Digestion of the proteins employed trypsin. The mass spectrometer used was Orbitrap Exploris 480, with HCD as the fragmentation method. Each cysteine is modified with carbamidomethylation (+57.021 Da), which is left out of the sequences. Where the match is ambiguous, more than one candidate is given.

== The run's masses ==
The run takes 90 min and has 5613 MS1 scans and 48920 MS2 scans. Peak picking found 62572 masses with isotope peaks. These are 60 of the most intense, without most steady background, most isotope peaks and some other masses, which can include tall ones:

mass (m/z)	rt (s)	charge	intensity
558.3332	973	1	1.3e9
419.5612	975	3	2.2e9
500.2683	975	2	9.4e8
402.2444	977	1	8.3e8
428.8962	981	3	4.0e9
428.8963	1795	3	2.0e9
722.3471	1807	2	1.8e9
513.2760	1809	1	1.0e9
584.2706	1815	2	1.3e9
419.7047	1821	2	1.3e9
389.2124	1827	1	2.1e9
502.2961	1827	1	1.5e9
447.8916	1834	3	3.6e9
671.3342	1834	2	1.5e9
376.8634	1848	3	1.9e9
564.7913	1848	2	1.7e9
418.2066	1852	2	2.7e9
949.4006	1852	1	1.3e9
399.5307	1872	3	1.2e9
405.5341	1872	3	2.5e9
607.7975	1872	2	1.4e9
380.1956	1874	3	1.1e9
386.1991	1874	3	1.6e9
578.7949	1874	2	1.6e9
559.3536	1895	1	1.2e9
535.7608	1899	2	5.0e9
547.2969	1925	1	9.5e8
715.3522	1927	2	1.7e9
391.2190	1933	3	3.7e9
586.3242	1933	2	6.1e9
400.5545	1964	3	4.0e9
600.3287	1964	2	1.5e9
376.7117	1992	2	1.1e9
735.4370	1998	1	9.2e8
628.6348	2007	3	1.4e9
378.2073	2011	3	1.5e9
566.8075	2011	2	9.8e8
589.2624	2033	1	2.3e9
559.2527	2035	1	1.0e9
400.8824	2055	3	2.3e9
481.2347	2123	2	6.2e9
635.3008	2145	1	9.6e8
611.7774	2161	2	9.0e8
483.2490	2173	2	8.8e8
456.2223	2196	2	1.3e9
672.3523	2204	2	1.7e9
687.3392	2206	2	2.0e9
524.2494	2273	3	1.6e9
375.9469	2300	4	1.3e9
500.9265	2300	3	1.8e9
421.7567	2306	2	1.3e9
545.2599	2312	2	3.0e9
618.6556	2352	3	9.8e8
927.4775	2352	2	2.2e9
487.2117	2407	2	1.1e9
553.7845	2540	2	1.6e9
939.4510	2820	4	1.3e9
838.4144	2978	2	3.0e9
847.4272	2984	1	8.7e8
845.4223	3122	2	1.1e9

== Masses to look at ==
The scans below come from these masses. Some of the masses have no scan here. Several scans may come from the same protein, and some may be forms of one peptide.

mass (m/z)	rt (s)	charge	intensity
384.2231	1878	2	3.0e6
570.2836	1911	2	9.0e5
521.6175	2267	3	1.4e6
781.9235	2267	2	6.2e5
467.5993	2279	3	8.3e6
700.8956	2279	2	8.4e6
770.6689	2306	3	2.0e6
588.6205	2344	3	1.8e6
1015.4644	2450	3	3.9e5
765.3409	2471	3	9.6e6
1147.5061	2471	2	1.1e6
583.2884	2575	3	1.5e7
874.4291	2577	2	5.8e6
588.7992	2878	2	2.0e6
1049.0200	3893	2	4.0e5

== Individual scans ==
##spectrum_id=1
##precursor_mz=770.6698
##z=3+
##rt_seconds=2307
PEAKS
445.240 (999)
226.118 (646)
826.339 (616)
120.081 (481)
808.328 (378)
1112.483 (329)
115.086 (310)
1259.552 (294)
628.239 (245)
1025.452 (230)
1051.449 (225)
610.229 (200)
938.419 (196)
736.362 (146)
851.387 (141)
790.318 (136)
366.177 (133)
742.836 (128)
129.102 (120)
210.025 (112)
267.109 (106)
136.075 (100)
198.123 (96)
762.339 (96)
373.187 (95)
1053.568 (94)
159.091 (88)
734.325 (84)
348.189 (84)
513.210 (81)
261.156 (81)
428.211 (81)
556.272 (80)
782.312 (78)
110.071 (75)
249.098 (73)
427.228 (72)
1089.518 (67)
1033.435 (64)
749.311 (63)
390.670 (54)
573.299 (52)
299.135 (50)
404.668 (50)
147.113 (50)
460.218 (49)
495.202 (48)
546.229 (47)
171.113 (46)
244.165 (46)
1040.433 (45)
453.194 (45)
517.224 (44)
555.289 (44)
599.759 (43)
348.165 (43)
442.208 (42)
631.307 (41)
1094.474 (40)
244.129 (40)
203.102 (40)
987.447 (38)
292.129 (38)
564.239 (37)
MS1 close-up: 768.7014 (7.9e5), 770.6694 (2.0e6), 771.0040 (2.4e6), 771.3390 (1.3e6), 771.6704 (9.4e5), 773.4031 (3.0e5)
Likeliest peptide: EHVM(ox)DPTPQFSSSDYQPSNK (0.99)
Source protein: hypothetical protein (DARMORV10_C01P34590.1, A0A816RKC7)
What each peak is:
110.071,immonium H
120.081,immonium F
129.102,y1-H2O
136.075,immonium Y
147.113,y1
198.123,internal PQ-CO
226.118,internal PQ
244.129,y2-NH3
249.098,b2-H2O
261.156,y2
267.109,b2
292.129,internal YQ
299.135,internal PSN
348.165,b3-H2O
348.189,y3
366.177,b3
373.187,internal PQF
404.668,b7-H2O++
427.228,y4-H2O
428.211,y4-NH3
445.240,y4
453.194,b8-H2O++
460.218,internal PQFS
495.202,b4-H2O
513.210,b4
517.224,b9-H2O++
555.289,y5-H2O
556.272,y5-NH3
564.239,b5-CH4SO
573.299,y5
599.759,b10++
610.229,b5-H2O
628.239,b5
734.325,y13-NH3++
736.362,y6
742.836,y13++
762.339,b7-CH4SO
808.328,b7-H2O
826.339,b7
851.387,y7
938.419,y8
987.447,b9-CH4SO
1025.452,y9
1033.435,b9-H2O
1051.449,b9
1094.474,y10-H2O
1112.483,y10
1259.552,y11

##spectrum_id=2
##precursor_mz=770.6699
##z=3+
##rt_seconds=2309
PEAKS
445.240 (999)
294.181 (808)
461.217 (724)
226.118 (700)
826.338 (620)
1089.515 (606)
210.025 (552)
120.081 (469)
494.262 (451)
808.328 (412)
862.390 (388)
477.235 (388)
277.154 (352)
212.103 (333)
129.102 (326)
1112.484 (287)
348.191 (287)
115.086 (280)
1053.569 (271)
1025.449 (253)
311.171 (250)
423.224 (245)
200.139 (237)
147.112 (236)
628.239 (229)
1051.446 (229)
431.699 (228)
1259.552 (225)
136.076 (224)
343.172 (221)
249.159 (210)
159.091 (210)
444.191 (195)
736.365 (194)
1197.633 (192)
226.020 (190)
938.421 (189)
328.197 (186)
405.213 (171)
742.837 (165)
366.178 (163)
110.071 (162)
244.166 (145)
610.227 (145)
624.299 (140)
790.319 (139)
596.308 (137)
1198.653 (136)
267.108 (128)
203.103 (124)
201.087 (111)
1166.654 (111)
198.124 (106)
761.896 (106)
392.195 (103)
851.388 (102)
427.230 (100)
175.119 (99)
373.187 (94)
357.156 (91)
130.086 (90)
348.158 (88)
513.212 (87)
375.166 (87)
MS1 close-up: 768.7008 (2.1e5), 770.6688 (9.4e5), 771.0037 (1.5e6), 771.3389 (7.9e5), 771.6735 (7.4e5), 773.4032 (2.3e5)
Same precursor as scan 1 and at about the same time. Recurring here: that scan's y4, y6, y7, y8, y9, y10, y11 and y13++.
Likeliest peptide: EHVM(ox)DPTPQFSSSDYQPSNK (0.99)
Source protein: hypothetical protein (DARMORV10_C01P34590.1, A0A816RKC7)
What each peak is:
110.071,immonium H
120.081,immonium F
129.102,y1-H2O
130.086,y1-NH3
136.076,immonium Y
147.112,y1
267.108,b2
348.191,y3
366.178,b3
373.187,internal PQF
427.230,y4-H2O
445.240,y4
513.212,b4
610.227,b5-H2O
628.239,b5
736.365,y6
742.837,y13++
808.328,b7-H2O
826.338,b7
851.388,y7
938.421,y8
1025.449,y9
1051.446,b9
1112.484,y10
1259.552,y11

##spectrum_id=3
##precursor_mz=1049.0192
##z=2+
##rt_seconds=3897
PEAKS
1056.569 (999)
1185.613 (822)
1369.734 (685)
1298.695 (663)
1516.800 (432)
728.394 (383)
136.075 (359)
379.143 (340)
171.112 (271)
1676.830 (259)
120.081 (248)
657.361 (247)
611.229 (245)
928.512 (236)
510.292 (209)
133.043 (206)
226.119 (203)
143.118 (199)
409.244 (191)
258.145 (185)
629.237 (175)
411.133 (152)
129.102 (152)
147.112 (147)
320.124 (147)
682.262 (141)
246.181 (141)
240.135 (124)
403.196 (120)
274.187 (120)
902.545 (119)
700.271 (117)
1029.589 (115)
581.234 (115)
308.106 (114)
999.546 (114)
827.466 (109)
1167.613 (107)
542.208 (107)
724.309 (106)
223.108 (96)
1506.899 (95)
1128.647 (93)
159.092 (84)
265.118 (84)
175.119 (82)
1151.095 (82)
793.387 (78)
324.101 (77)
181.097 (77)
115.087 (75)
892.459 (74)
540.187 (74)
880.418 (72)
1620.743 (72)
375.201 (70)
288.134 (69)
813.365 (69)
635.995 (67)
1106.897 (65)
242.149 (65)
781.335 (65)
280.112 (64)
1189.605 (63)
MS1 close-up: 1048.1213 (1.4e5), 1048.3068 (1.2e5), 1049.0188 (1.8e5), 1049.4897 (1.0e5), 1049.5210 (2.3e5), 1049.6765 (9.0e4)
Likeliest peptide: AVSYCFALEGATVAFTYVK (0.99)
Source protein: hypothetical protein (DARMORV10_C01P34590.1, A0A816RKC7)
What each peak is:
120.081,immonium F
129.102,y1-H2O
133.043,immonium C(cam)
136.075,immonium Y
143.118,a2
147.112,y1
171.112,b2
240.135,b3-H2O
246.181,y2
258.145,b3
265.118,internal TY
280.112,internal CF-CO
308.106,internal CF
324.101,internal YC
379.143,internal CFA
403.196,b4-H2O
409.244,y3
411.133,internal SYC
510.292,y4
542.208,internal YCFA
581.234,b5
657.361,y5
728.394,y6
781.335,b7-H2O
827.466,y7
928.512,y8
999.546,y9
1056.569,y10
1167.613,y11-H2O
1185.613,y11
1298.695,y12
1369.734,y13
1516.800,y14
1676.830,y15

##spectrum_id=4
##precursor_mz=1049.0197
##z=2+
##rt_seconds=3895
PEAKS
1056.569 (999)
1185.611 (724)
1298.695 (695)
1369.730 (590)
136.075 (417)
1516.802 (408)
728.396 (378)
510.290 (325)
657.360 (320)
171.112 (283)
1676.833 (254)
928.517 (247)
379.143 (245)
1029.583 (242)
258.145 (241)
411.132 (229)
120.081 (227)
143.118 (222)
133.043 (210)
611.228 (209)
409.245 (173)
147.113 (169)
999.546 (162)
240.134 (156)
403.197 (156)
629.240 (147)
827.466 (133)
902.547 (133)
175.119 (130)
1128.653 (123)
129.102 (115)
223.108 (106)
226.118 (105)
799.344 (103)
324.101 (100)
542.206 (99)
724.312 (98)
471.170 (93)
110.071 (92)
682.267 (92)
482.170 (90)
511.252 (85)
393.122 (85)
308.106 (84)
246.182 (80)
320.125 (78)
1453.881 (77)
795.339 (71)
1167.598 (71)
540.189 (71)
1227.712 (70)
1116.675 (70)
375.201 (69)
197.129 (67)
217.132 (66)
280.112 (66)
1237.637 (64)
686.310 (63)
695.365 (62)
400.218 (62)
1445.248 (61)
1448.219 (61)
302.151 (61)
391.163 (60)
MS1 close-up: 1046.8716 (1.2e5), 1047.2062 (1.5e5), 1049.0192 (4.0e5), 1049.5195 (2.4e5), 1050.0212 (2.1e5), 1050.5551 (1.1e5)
The same precursor as scan 3 and at about the same time. Recurring here: that scan's y8, y9, y10, y11, y12, y13, y14 and y15.
Likeliest peptide: AVSYCFALEGATVAFTYVK (0.99)
Source protein: hypothetical protein (DARMORV10_C01P34590.1, A0A816RKC7)
What each peak is:
120.081,immonium F
129.102,y1-H2O
133.043,immonium C(cam)
136.075,immonium Y
143.118,a2
147.113,y1
171.112,b2
240.134,b3-H2O
246.182,y2
258.145,b3
280.112,internal CF-CO
308.106,internal CF
324.101,internal YC
379.143,internal CFA
393.122,internal SYC-H2O
403.197,b4-H2O
409.245,y3
411.132,internal SYC
471.170,internal YCF
510.290,y4
511.252,internal FTYV
542.206,internal YCFA
657.360,y5
728.396,y6
799.344,b7
827.466,y7
928.517,y8
999.546,y9
1056.569,y10
1167.598,y11-H2O
1185.611,y11
1298.695,y12
1369.730,y13
1516.802,y14
1676.833,y15

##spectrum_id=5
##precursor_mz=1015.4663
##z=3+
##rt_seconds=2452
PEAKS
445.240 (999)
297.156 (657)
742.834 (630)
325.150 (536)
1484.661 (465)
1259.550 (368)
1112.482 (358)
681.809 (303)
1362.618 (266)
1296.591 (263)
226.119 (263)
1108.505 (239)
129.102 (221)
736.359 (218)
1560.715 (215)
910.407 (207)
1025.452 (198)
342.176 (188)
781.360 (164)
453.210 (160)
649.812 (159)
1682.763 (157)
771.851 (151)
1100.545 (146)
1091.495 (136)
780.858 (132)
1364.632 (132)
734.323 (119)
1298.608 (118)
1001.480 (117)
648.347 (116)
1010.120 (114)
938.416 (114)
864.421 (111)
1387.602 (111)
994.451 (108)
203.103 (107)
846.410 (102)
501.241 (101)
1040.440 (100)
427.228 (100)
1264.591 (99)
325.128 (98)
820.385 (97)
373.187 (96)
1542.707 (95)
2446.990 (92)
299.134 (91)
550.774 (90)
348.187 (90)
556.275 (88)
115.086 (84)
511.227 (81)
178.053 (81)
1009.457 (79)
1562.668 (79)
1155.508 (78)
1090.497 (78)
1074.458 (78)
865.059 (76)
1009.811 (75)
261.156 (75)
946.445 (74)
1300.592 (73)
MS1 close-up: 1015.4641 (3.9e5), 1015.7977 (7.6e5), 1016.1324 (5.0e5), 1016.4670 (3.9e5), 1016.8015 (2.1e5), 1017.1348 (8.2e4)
Against scan 2, this peptide measures about 734.39 Da heavier. The peaks in common include that scan's y3, y4, y6, y8, y9, y10, y11 and y13++. Moved by the same mass: scan 2's b2 to 1001.480 (b10 here), b3 to 1100.545 (b11 here), b5 to 1362.618 (b13 here), b7 to 1560.715 (b15 here).
Likeliest peptide: (pyro)-QGGVQPGKEHVM(ox)DPTPQFSSSDYQPSNK (0.99)
Source protein: hypothetical protein (DARMORV10_C01P34590.1, A0A816RKC7)
What each peak is:
129.102,y1-H2O
226.119,internal QP
261.156,y2
297.156,a4
299.134,internal PSN
325.150,b4
342.176,internal GGVQ
348.187,y3
373.187,internal PQF
427.228,y4-H2O
445.240,y4
453.210,b5
501.241,b10++
550.774,b11++
556.275,y5-NH3
648.347,internal PGKEHV
681.809,b13++
734.323,y13-NH3++
736.359,y6
742.834,y13++
771.851,b15-H2O++
780.858,b15++
781.360,b15++ M+1
820.385,b16-H2O++
846.410,b9-H2O
864.421,b9
938.416,y8
1001.480,b10
1009.457,precursor-H2O+++
1025.452,y9
1100.545,b11
1112.482,y10
1155.508,y20++
1259.550,y11
1264.591,y23-CH4SO++
1296.591,y23++
1298.608,b13-CH4SO
1362.618,b13
1387.602,y12
1484.661,y13
1542.707,b15-H2O
1560.715,b15
1682.763,y15

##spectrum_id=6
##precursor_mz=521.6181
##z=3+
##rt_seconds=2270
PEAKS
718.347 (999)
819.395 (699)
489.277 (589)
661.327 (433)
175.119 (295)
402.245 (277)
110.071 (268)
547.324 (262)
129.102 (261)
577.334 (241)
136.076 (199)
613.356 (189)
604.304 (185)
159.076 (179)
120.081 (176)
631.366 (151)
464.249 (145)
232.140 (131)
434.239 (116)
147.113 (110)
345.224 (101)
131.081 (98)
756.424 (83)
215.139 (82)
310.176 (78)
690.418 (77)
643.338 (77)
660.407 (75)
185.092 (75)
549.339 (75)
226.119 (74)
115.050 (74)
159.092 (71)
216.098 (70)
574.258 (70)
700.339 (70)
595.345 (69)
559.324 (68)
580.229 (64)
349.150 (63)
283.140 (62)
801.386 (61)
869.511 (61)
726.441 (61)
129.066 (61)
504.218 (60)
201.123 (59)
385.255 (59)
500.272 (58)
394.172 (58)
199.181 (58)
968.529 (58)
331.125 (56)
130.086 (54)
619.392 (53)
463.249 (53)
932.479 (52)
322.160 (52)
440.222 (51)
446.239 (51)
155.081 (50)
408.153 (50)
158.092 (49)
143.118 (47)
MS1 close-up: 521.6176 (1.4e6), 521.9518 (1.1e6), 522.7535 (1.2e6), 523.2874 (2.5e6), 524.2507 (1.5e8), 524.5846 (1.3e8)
Likeliest peptide: GK(hex)VALITGGDSGIGR (0.90)
Source protein: hypothetical protein (DARMORV10_C01P34590.1, A0A816RKC7)
What each peak is:
115.050,internal GG
131.081,internal TG-CO
158.092,y1-NH3
159.076,internal TG
175.119,y1
215.139,internal IT
216.098,internal TGG
232.140,y2
322.160,y7-H2O++
331.125,internal TGGD
345.224,y3
402.245,y4
489.277,y5
500.272,b4-H2O
604.304,y6
613.356,b5-H2O
631.366,b5
661.327,y7
700.339,y8-H2O
718.347,y8
726.441,b6-H2O
801.386,y9-H2O
819.395,y9
932.479,y10

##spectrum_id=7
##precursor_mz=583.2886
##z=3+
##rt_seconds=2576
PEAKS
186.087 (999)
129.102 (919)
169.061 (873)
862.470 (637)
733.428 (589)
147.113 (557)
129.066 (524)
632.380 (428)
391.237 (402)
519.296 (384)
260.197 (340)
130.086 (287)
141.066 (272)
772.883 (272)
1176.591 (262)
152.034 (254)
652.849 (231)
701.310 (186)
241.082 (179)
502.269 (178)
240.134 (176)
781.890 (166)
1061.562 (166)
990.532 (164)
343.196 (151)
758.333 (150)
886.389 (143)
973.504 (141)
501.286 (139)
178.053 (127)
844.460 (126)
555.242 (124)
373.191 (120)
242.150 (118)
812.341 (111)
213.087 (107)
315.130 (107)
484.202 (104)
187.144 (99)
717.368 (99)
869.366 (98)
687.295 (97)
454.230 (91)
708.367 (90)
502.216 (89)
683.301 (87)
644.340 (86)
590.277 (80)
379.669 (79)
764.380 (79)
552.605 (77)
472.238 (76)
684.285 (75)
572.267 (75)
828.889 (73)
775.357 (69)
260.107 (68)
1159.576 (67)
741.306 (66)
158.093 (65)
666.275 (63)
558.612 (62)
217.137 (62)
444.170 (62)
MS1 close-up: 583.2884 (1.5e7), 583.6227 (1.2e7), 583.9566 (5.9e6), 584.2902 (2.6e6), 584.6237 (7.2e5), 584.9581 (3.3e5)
Likeliest peptide: GQEEKDAQETLQMLK (0.99)
Source protein: hypothetical protein (DARMORV10_C01P34590.1, A0A816RKC7)
What each peak is:
129.102,y1-H2O
130.086,y1-NH3
147.113,y1
158.093,a2
169.061,b2-NH3
186.087,b2
242.150,internal LQ
260.107,internal QM
260.197,y2
315.130,b3
343.196,internal TLQ
373.191,internal LQM
379.669,b7++
391.237,y3
444.170,b4
472.238,internal QETL
501.286,y4-H2O
502.216,internal EEKD
502.269,y4-NH3
519.296,y4
555.242,b5-NH3
572.267,b5
632.380,y5
644.340,y11-NH3++
652.849,y11++
687.295,b6
708.367,y12-H2O++
717.368,y12++
733.428,y6
741.306,b7-NH3
758.333,b7
772.883,y13-H2O++
781.890,y13++
844.460,y7-H2O
862.470,y7
869.366,b8-NH3
886.389,b8
973.504,y8-NH3
990.532,y8
1061.562,y9
1159.576,y10-NH3
1176.591,y10

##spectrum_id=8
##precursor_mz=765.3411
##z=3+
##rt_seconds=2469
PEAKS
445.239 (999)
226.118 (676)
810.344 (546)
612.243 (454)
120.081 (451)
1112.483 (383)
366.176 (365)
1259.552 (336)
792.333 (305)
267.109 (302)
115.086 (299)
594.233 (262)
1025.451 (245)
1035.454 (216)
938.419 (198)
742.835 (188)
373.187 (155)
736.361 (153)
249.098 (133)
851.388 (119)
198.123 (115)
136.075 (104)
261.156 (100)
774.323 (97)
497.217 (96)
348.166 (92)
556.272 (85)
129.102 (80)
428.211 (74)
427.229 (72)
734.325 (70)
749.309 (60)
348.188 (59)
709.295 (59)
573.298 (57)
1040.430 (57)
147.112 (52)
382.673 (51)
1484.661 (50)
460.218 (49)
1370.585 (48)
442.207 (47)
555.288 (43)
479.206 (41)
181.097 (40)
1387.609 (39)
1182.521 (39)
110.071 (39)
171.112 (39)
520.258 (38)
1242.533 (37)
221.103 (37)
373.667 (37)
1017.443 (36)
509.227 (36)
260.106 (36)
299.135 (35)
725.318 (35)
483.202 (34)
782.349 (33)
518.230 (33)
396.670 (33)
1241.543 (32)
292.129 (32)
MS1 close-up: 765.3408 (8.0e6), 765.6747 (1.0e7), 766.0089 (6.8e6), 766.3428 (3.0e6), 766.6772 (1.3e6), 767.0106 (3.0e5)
Against scan 1, the neutral mass is about 15.99 Da lighter. Recurring here: that scan's y5, y6, y7, y8, y9, y10, y11 and y13++. Shifted by that mass: that scan's b4 to 497.217, b5 to 612.243, b7 to 810.344, b9 to 1035.454.
Likeliest peptide: EHVMDPTPQFSSSDYQPSNK (0.99)
Source protein: hypothetical protein (DARMORV10_C01P34590.1, A0A816RKC7)
What each peak is:
110.071,immonium H
120.081,immonium F
129.102,y1-H2O
136.075,immonium Y
147.112,y1
198.123,internal PQ-CO
226.118,internal PQ
249.098,b2-H2O
261.156,y2
267.109,b2
292.129,internal YQ
299.135,internal PSN
348.166,b3-H2O
348.188,y3
366.176,b3
373.187,internal PQF
396.670,b7-H2O++
427.229,y4-H2O
428.211,y4-NH3
445.239,y4
460.218,internal PQFS
479.206,b4-H2O
483.202,internal HVMD
497.217,b4
509.227,b9-H2O++
518.230,b9++
555.288,y5-H2O
556.272,y5-NH3
573.298,y5
594.233,b5-H2O
612.243,b5
709.295,b6
734.325,y13-NH3++
736.361,y6
742.835,y13++
782.349,a7
792.333,b7-H2O
810.344,b7
851.388,y7
938.419,y8
1025.451,y9
1035.454,b9
1112.483,y10
1182.521,b10
1241.543,y11-H2O
1242.533,y11-NH3
1259.552,y11
1370.585,y12-NH3
1387.609,y12
1484.661,y13

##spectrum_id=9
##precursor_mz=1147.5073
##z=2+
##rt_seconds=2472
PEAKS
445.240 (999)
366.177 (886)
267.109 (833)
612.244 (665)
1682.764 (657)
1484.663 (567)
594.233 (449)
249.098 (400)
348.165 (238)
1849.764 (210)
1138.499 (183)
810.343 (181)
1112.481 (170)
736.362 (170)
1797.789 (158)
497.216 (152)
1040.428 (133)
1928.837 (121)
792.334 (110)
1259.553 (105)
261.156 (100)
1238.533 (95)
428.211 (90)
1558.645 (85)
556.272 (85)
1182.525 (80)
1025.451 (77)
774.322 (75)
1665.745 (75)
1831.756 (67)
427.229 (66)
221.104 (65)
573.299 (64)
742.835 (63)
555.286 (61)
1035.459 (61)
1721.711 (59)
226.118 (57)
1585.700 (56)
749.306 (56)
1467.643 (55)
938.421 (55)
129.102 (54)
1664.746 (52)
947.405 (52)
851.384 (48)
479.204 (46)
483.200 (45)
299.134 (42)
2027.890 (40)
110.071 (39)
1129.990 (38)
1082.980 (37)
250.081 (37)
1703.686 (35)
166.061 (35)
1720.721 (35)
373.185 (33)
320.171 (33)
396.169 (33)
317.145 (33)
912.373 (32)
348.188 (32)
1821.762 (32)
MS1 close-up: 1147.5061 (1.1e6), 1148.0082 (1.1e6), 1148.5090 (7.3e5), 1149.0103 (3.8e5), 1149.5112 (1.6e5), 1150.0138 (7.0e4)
The same neutral mass as scan 8, in a different charge state and at about the same time. The peaks in common include that scan's y6, y7, y8, y9, y10, y11, y13 and y13++.
Likeliest peptide: EHVMDPTPQFSSSDYQPSNK (0.99)
Source protein: hypothetical protein (DARMORV10_C01P34590.1, A0A816RKC7)
What each peak is:
110.071,immonium H
129.102,y1-H2O
226.118,internal PQ
249.098,b2-H2O
261.156,y2
267.109,b2
299.134,internal PSN
348.165,b3-H2O
348.188,y3
366.177,b3
373.185,internal PQF
427.229,y4-H2O
428.211,y4-NH3
445.240,y4
479.204,b4-H2O
483.200,internal HVMD
497.216,b4
555.286,y5-H2O
556.272,y5-NH3
573.299,y5
594.233,b5-H2O
612.244,b5
736.362,y6
742.835,y13++
792.334,b7-H2O
810.343,b7
851.384,y7
938.421,y8
1025.451,y9
1035.459,b9
1082.980,y19++
1112.481,y10
1138.499,precursor-H2O++
1182.525,b10
1259.553,y11
1467.643,y13-NH3
1484.663,y13
1558.645,b14
1585.700,y14
1664.746,y15-H2O
1665.745,y15-NH3
1682.764,y15
1703.686,b15-H2O
1721.711,b15
1797.789,y16
1821.762,a16
1831.756,b16-H2O
1849.764,b16
1928.837,y17
2027.890,y18

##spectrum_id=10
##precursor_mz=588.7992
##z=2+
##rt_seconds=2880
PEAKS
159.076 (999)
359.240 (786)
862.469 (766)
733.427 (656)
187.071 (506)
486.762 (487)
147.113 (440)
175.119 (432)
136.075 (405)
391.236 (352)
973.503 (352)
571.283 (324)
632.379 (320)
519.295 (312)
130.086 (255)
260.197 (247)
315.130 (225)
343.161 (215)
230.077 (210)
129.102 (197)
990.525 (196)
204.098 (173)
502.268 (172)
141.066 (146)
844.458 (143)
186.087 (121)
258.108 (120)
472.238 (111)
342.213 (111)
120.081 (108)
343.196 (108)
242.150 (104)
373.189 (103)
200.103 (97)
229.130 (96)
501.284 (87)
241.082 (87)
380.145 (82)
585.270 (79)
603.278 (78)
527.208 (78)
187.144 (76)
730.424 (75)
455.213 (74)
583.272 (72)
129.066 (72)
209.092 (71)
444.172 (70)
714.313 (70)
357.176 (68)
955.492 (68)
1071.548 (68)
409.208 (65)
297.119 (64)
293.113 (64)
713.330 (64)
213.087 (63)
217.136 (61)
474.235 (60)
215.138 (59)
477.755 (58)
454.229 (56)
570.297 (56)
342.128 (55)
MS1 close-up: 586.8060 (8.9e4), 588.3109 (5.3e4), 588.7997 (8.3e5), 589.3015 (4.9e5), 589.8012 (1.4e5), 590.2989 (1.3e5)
Compared with scan 7, the neutral mass is about 571.26 Da lighter. Shared peaks include that scan's y1, y2, y3, y4, y5, y6, y7 and y8. Shifted by that mass: scan 7's b7 to 187.071 (b2 here), b8 to 315.130 (b3 here).
Likeliest peptide: DAQETLQMLK (0.99)
Source protein: hypothetical protein (DARMORV10_C01P34590.1, A0A816RKC7)
What each peak is:
129.102,y1-H2O
130.086,y1-NH3
147.113,y1
159.076,a2
187.071,b2
187.144,internal TL-CO
200.103,internal AQ
215.138,internal TL
242.150,internal LQ
258.108,internal QE
260.197,y2
297.119,b3-H2O
315.130,b3
343.196,internal TLQ
373.189,internal LQM
391.236,y3
444.172,b4
472.238,internal QETL
474.235,internal TLQM
486.762,y8-H2O++
501.284,y4-H2O
502.268,y4-NH3
519.295,y4
527.208,b5-H2O
632.379,y5
733.427,y6
844.458,y7-H2O
862.469,y7
973.503,y8-NH3
990.525,y8

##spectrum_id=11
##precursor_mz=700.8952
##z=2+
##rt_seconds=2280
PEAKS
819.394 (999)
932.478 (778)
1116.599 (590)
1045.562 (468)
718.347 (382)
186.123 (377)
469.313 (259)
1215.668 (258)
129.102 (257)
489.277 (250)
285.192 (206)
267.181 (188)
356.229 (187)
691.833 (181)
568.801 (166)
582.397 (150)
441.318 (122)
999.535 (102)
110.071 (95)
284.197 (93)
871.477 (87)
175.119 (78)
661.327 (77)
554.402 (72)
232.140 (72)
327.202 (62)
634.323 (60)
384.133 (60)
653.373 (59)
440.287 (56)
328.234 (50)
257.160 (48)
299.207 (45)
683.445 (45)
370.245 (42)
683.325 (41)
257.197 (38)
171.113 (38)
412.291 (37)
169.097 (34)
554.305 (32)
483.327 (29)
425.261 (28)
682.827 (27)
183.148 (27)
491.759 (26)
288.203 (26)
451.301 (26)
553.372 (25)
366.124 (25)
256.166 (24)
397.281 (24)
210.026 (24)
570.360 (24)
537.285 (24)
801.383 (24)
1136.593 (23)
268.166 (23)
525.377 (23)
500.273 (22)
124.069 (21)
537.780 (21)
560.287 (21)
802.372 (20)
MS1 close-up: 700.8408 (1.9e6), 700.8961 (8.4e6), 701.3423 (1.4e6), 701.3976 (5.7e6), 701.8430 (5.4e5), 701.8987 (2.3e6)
Relative to scan 6, this peptide measures about 162.06 Da lighter. The peaks in common include scan 6's y1, y2, y5, y7, y8, y9 and y10. Shifted by that mass: that scan's b5 to 469.313.
Likeliest peptide: GKVALITGGDSGIGR (0.99)
Source protein: hypothetical protein (DARMORV10_C01P34590.1, A0A816RKC7)
What each peak is:
169.097,b2-NH3
171.113,internal VA
175.119,y1
186.123,b2
232.140,y2
257.197,a3
267.181,b3-H2O
268.166,b3-NH3
284.197,internal VAL
285.192,b3
299.207,internal KVA
328.234,a4
356.229,b4
397.281,internal VALI
412.291,internal KVAL
441.318,a5
451.301,b5-H2O
469.313,b5
489.277,y5
491.759,b11-NH3++
500.273,b11++
554.402,a6
582.397,b6
661.327,y7
683.445,b7
718.347,y8
801.383,y9-H2O
802.372,y9-NH3
819.394,y9
932.478,y10
1045.562,y11
1116.599,y12
1215.668,y13

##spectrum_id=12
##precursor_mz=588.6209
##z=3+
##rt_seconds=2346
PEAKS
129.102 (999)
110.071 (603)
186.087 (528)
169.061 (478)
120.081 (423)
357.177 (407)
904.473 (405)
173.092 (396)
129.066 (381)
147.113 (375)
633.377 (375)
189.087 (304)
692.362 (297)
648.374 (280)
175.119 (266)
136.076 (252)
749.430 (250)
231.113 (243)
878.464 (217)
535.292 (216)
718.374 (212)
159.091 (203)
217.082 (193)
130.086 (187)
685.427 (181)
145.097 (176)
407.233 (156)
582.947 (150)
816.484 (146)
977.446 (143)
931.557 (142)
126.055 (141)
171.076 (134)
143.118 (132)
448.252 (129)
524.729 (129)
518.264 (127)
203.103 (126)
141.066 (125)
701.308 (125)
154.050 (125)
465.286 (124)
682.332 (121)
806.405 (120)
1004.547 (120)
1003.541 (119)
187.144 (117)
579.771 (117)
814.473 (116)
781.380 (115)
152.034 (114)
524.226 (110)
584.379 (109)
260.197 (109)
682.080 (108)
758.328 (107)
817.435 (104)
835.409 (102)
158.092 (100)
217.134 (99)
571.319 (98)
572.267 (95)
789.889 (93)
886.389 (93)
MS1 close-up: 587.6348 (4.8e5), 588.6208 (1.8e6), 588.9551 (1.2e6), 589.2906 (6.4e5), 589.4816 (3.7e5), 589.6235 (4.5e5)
Relative to scan 7, this peptide measures about 16.00 Da heavier. Recurring here: scan 7's b2, b5, b7, b8, y1 and y2. Moved by the same mass, divided by the ion's charge: that scan's y3 to 407.233, y4 to 535.292, y5 to 648.374, y7 to 878.464, y13++ to 789.889.
Likeliest peptide: GQEEKDAQETLQM(ox)LK (0.99)
Source protein: hypothetical protein (DARMORV10_C01P34590.1, A0A816RKC7)
What each peak is:
129.102,y1-H2O
130.086,y1-NH3
147.113,y1
158.092,a2
169.061,b2-NH3
186.087,b2
260.197,y2
407.233,y3
518.264,y4-NH3
535.292,y4
572.267,b5
582.947,precursor-NH3+++
584.379,y5-CH4SO
648.374,y5
685.427,y6-CH4SO
758.328,b7
781.380,y13-NH3++
789.889,y13++
878.464,y7
886.389,b8

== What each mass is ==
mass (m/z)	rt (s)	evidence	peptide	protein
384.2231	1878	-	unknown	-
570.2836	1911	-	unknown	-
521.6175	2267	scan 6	GK(hex)VALITGGDSGIGR	hypothetical protein (A0A816RKC7)
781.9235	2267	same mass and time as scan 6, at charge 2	GK(hex)VALITGGDSGIGR	hypothetical protein (A0A816RKC7)
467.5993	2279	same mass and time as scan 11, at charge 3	GKVALITGGDSGIGR	hypothetical protein (A0A816RKC7)
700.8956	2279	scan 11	GKVALITGGDSGIGR	hypothetical protein (A0A816RKC7)
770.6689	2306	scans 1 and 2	EHVM(ox)DPTPQFSSSDYQPSNK	hypothetical protein (A0A816RKC7)
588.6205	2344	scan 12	GQEEKDAQETLQM(ox)LK	hypothetical protein (A0A816RKC7)
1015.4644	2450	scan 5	(pyro)-QGGVQPGKEHVM(ox)DPTPQFSSSDYQPSNK	hypothetical protein (A0A816RKC7)
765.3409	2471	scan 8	EHVMDPTPQFSSSDYQPSNK	hypothetical protein (A0A816RKC7)
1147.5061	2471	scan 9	EHVMDPTPQFSSSDYQPSNK	hypothetical protein (A0A816RKC7)
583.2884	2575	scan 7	GQEEKDAQETLQMLK	hypothetical protein (A0A816RKC7)
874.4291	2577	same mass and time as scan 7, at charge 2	GQEEKDAQETLQMLK	hypothetical protein (A0A816RKC7)
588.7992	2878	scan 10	DAQETLQMLK	hypothetical protein (A0A816RKC7)
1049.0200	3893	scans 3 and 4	AVSYCFALEGATVAFTYVK	hypothetical protein (A0A816RKC7)

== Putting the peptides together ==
- Scans 1, 2, 3, 4, 5, 6, 7, 8, 9, 10, 11 and 12: 6 peptides of hypothetical protein (DARMORV10_C01P34590.1, A0A816RKC7). These scans cover residues 19-46 and 49-97 of its 298 residues.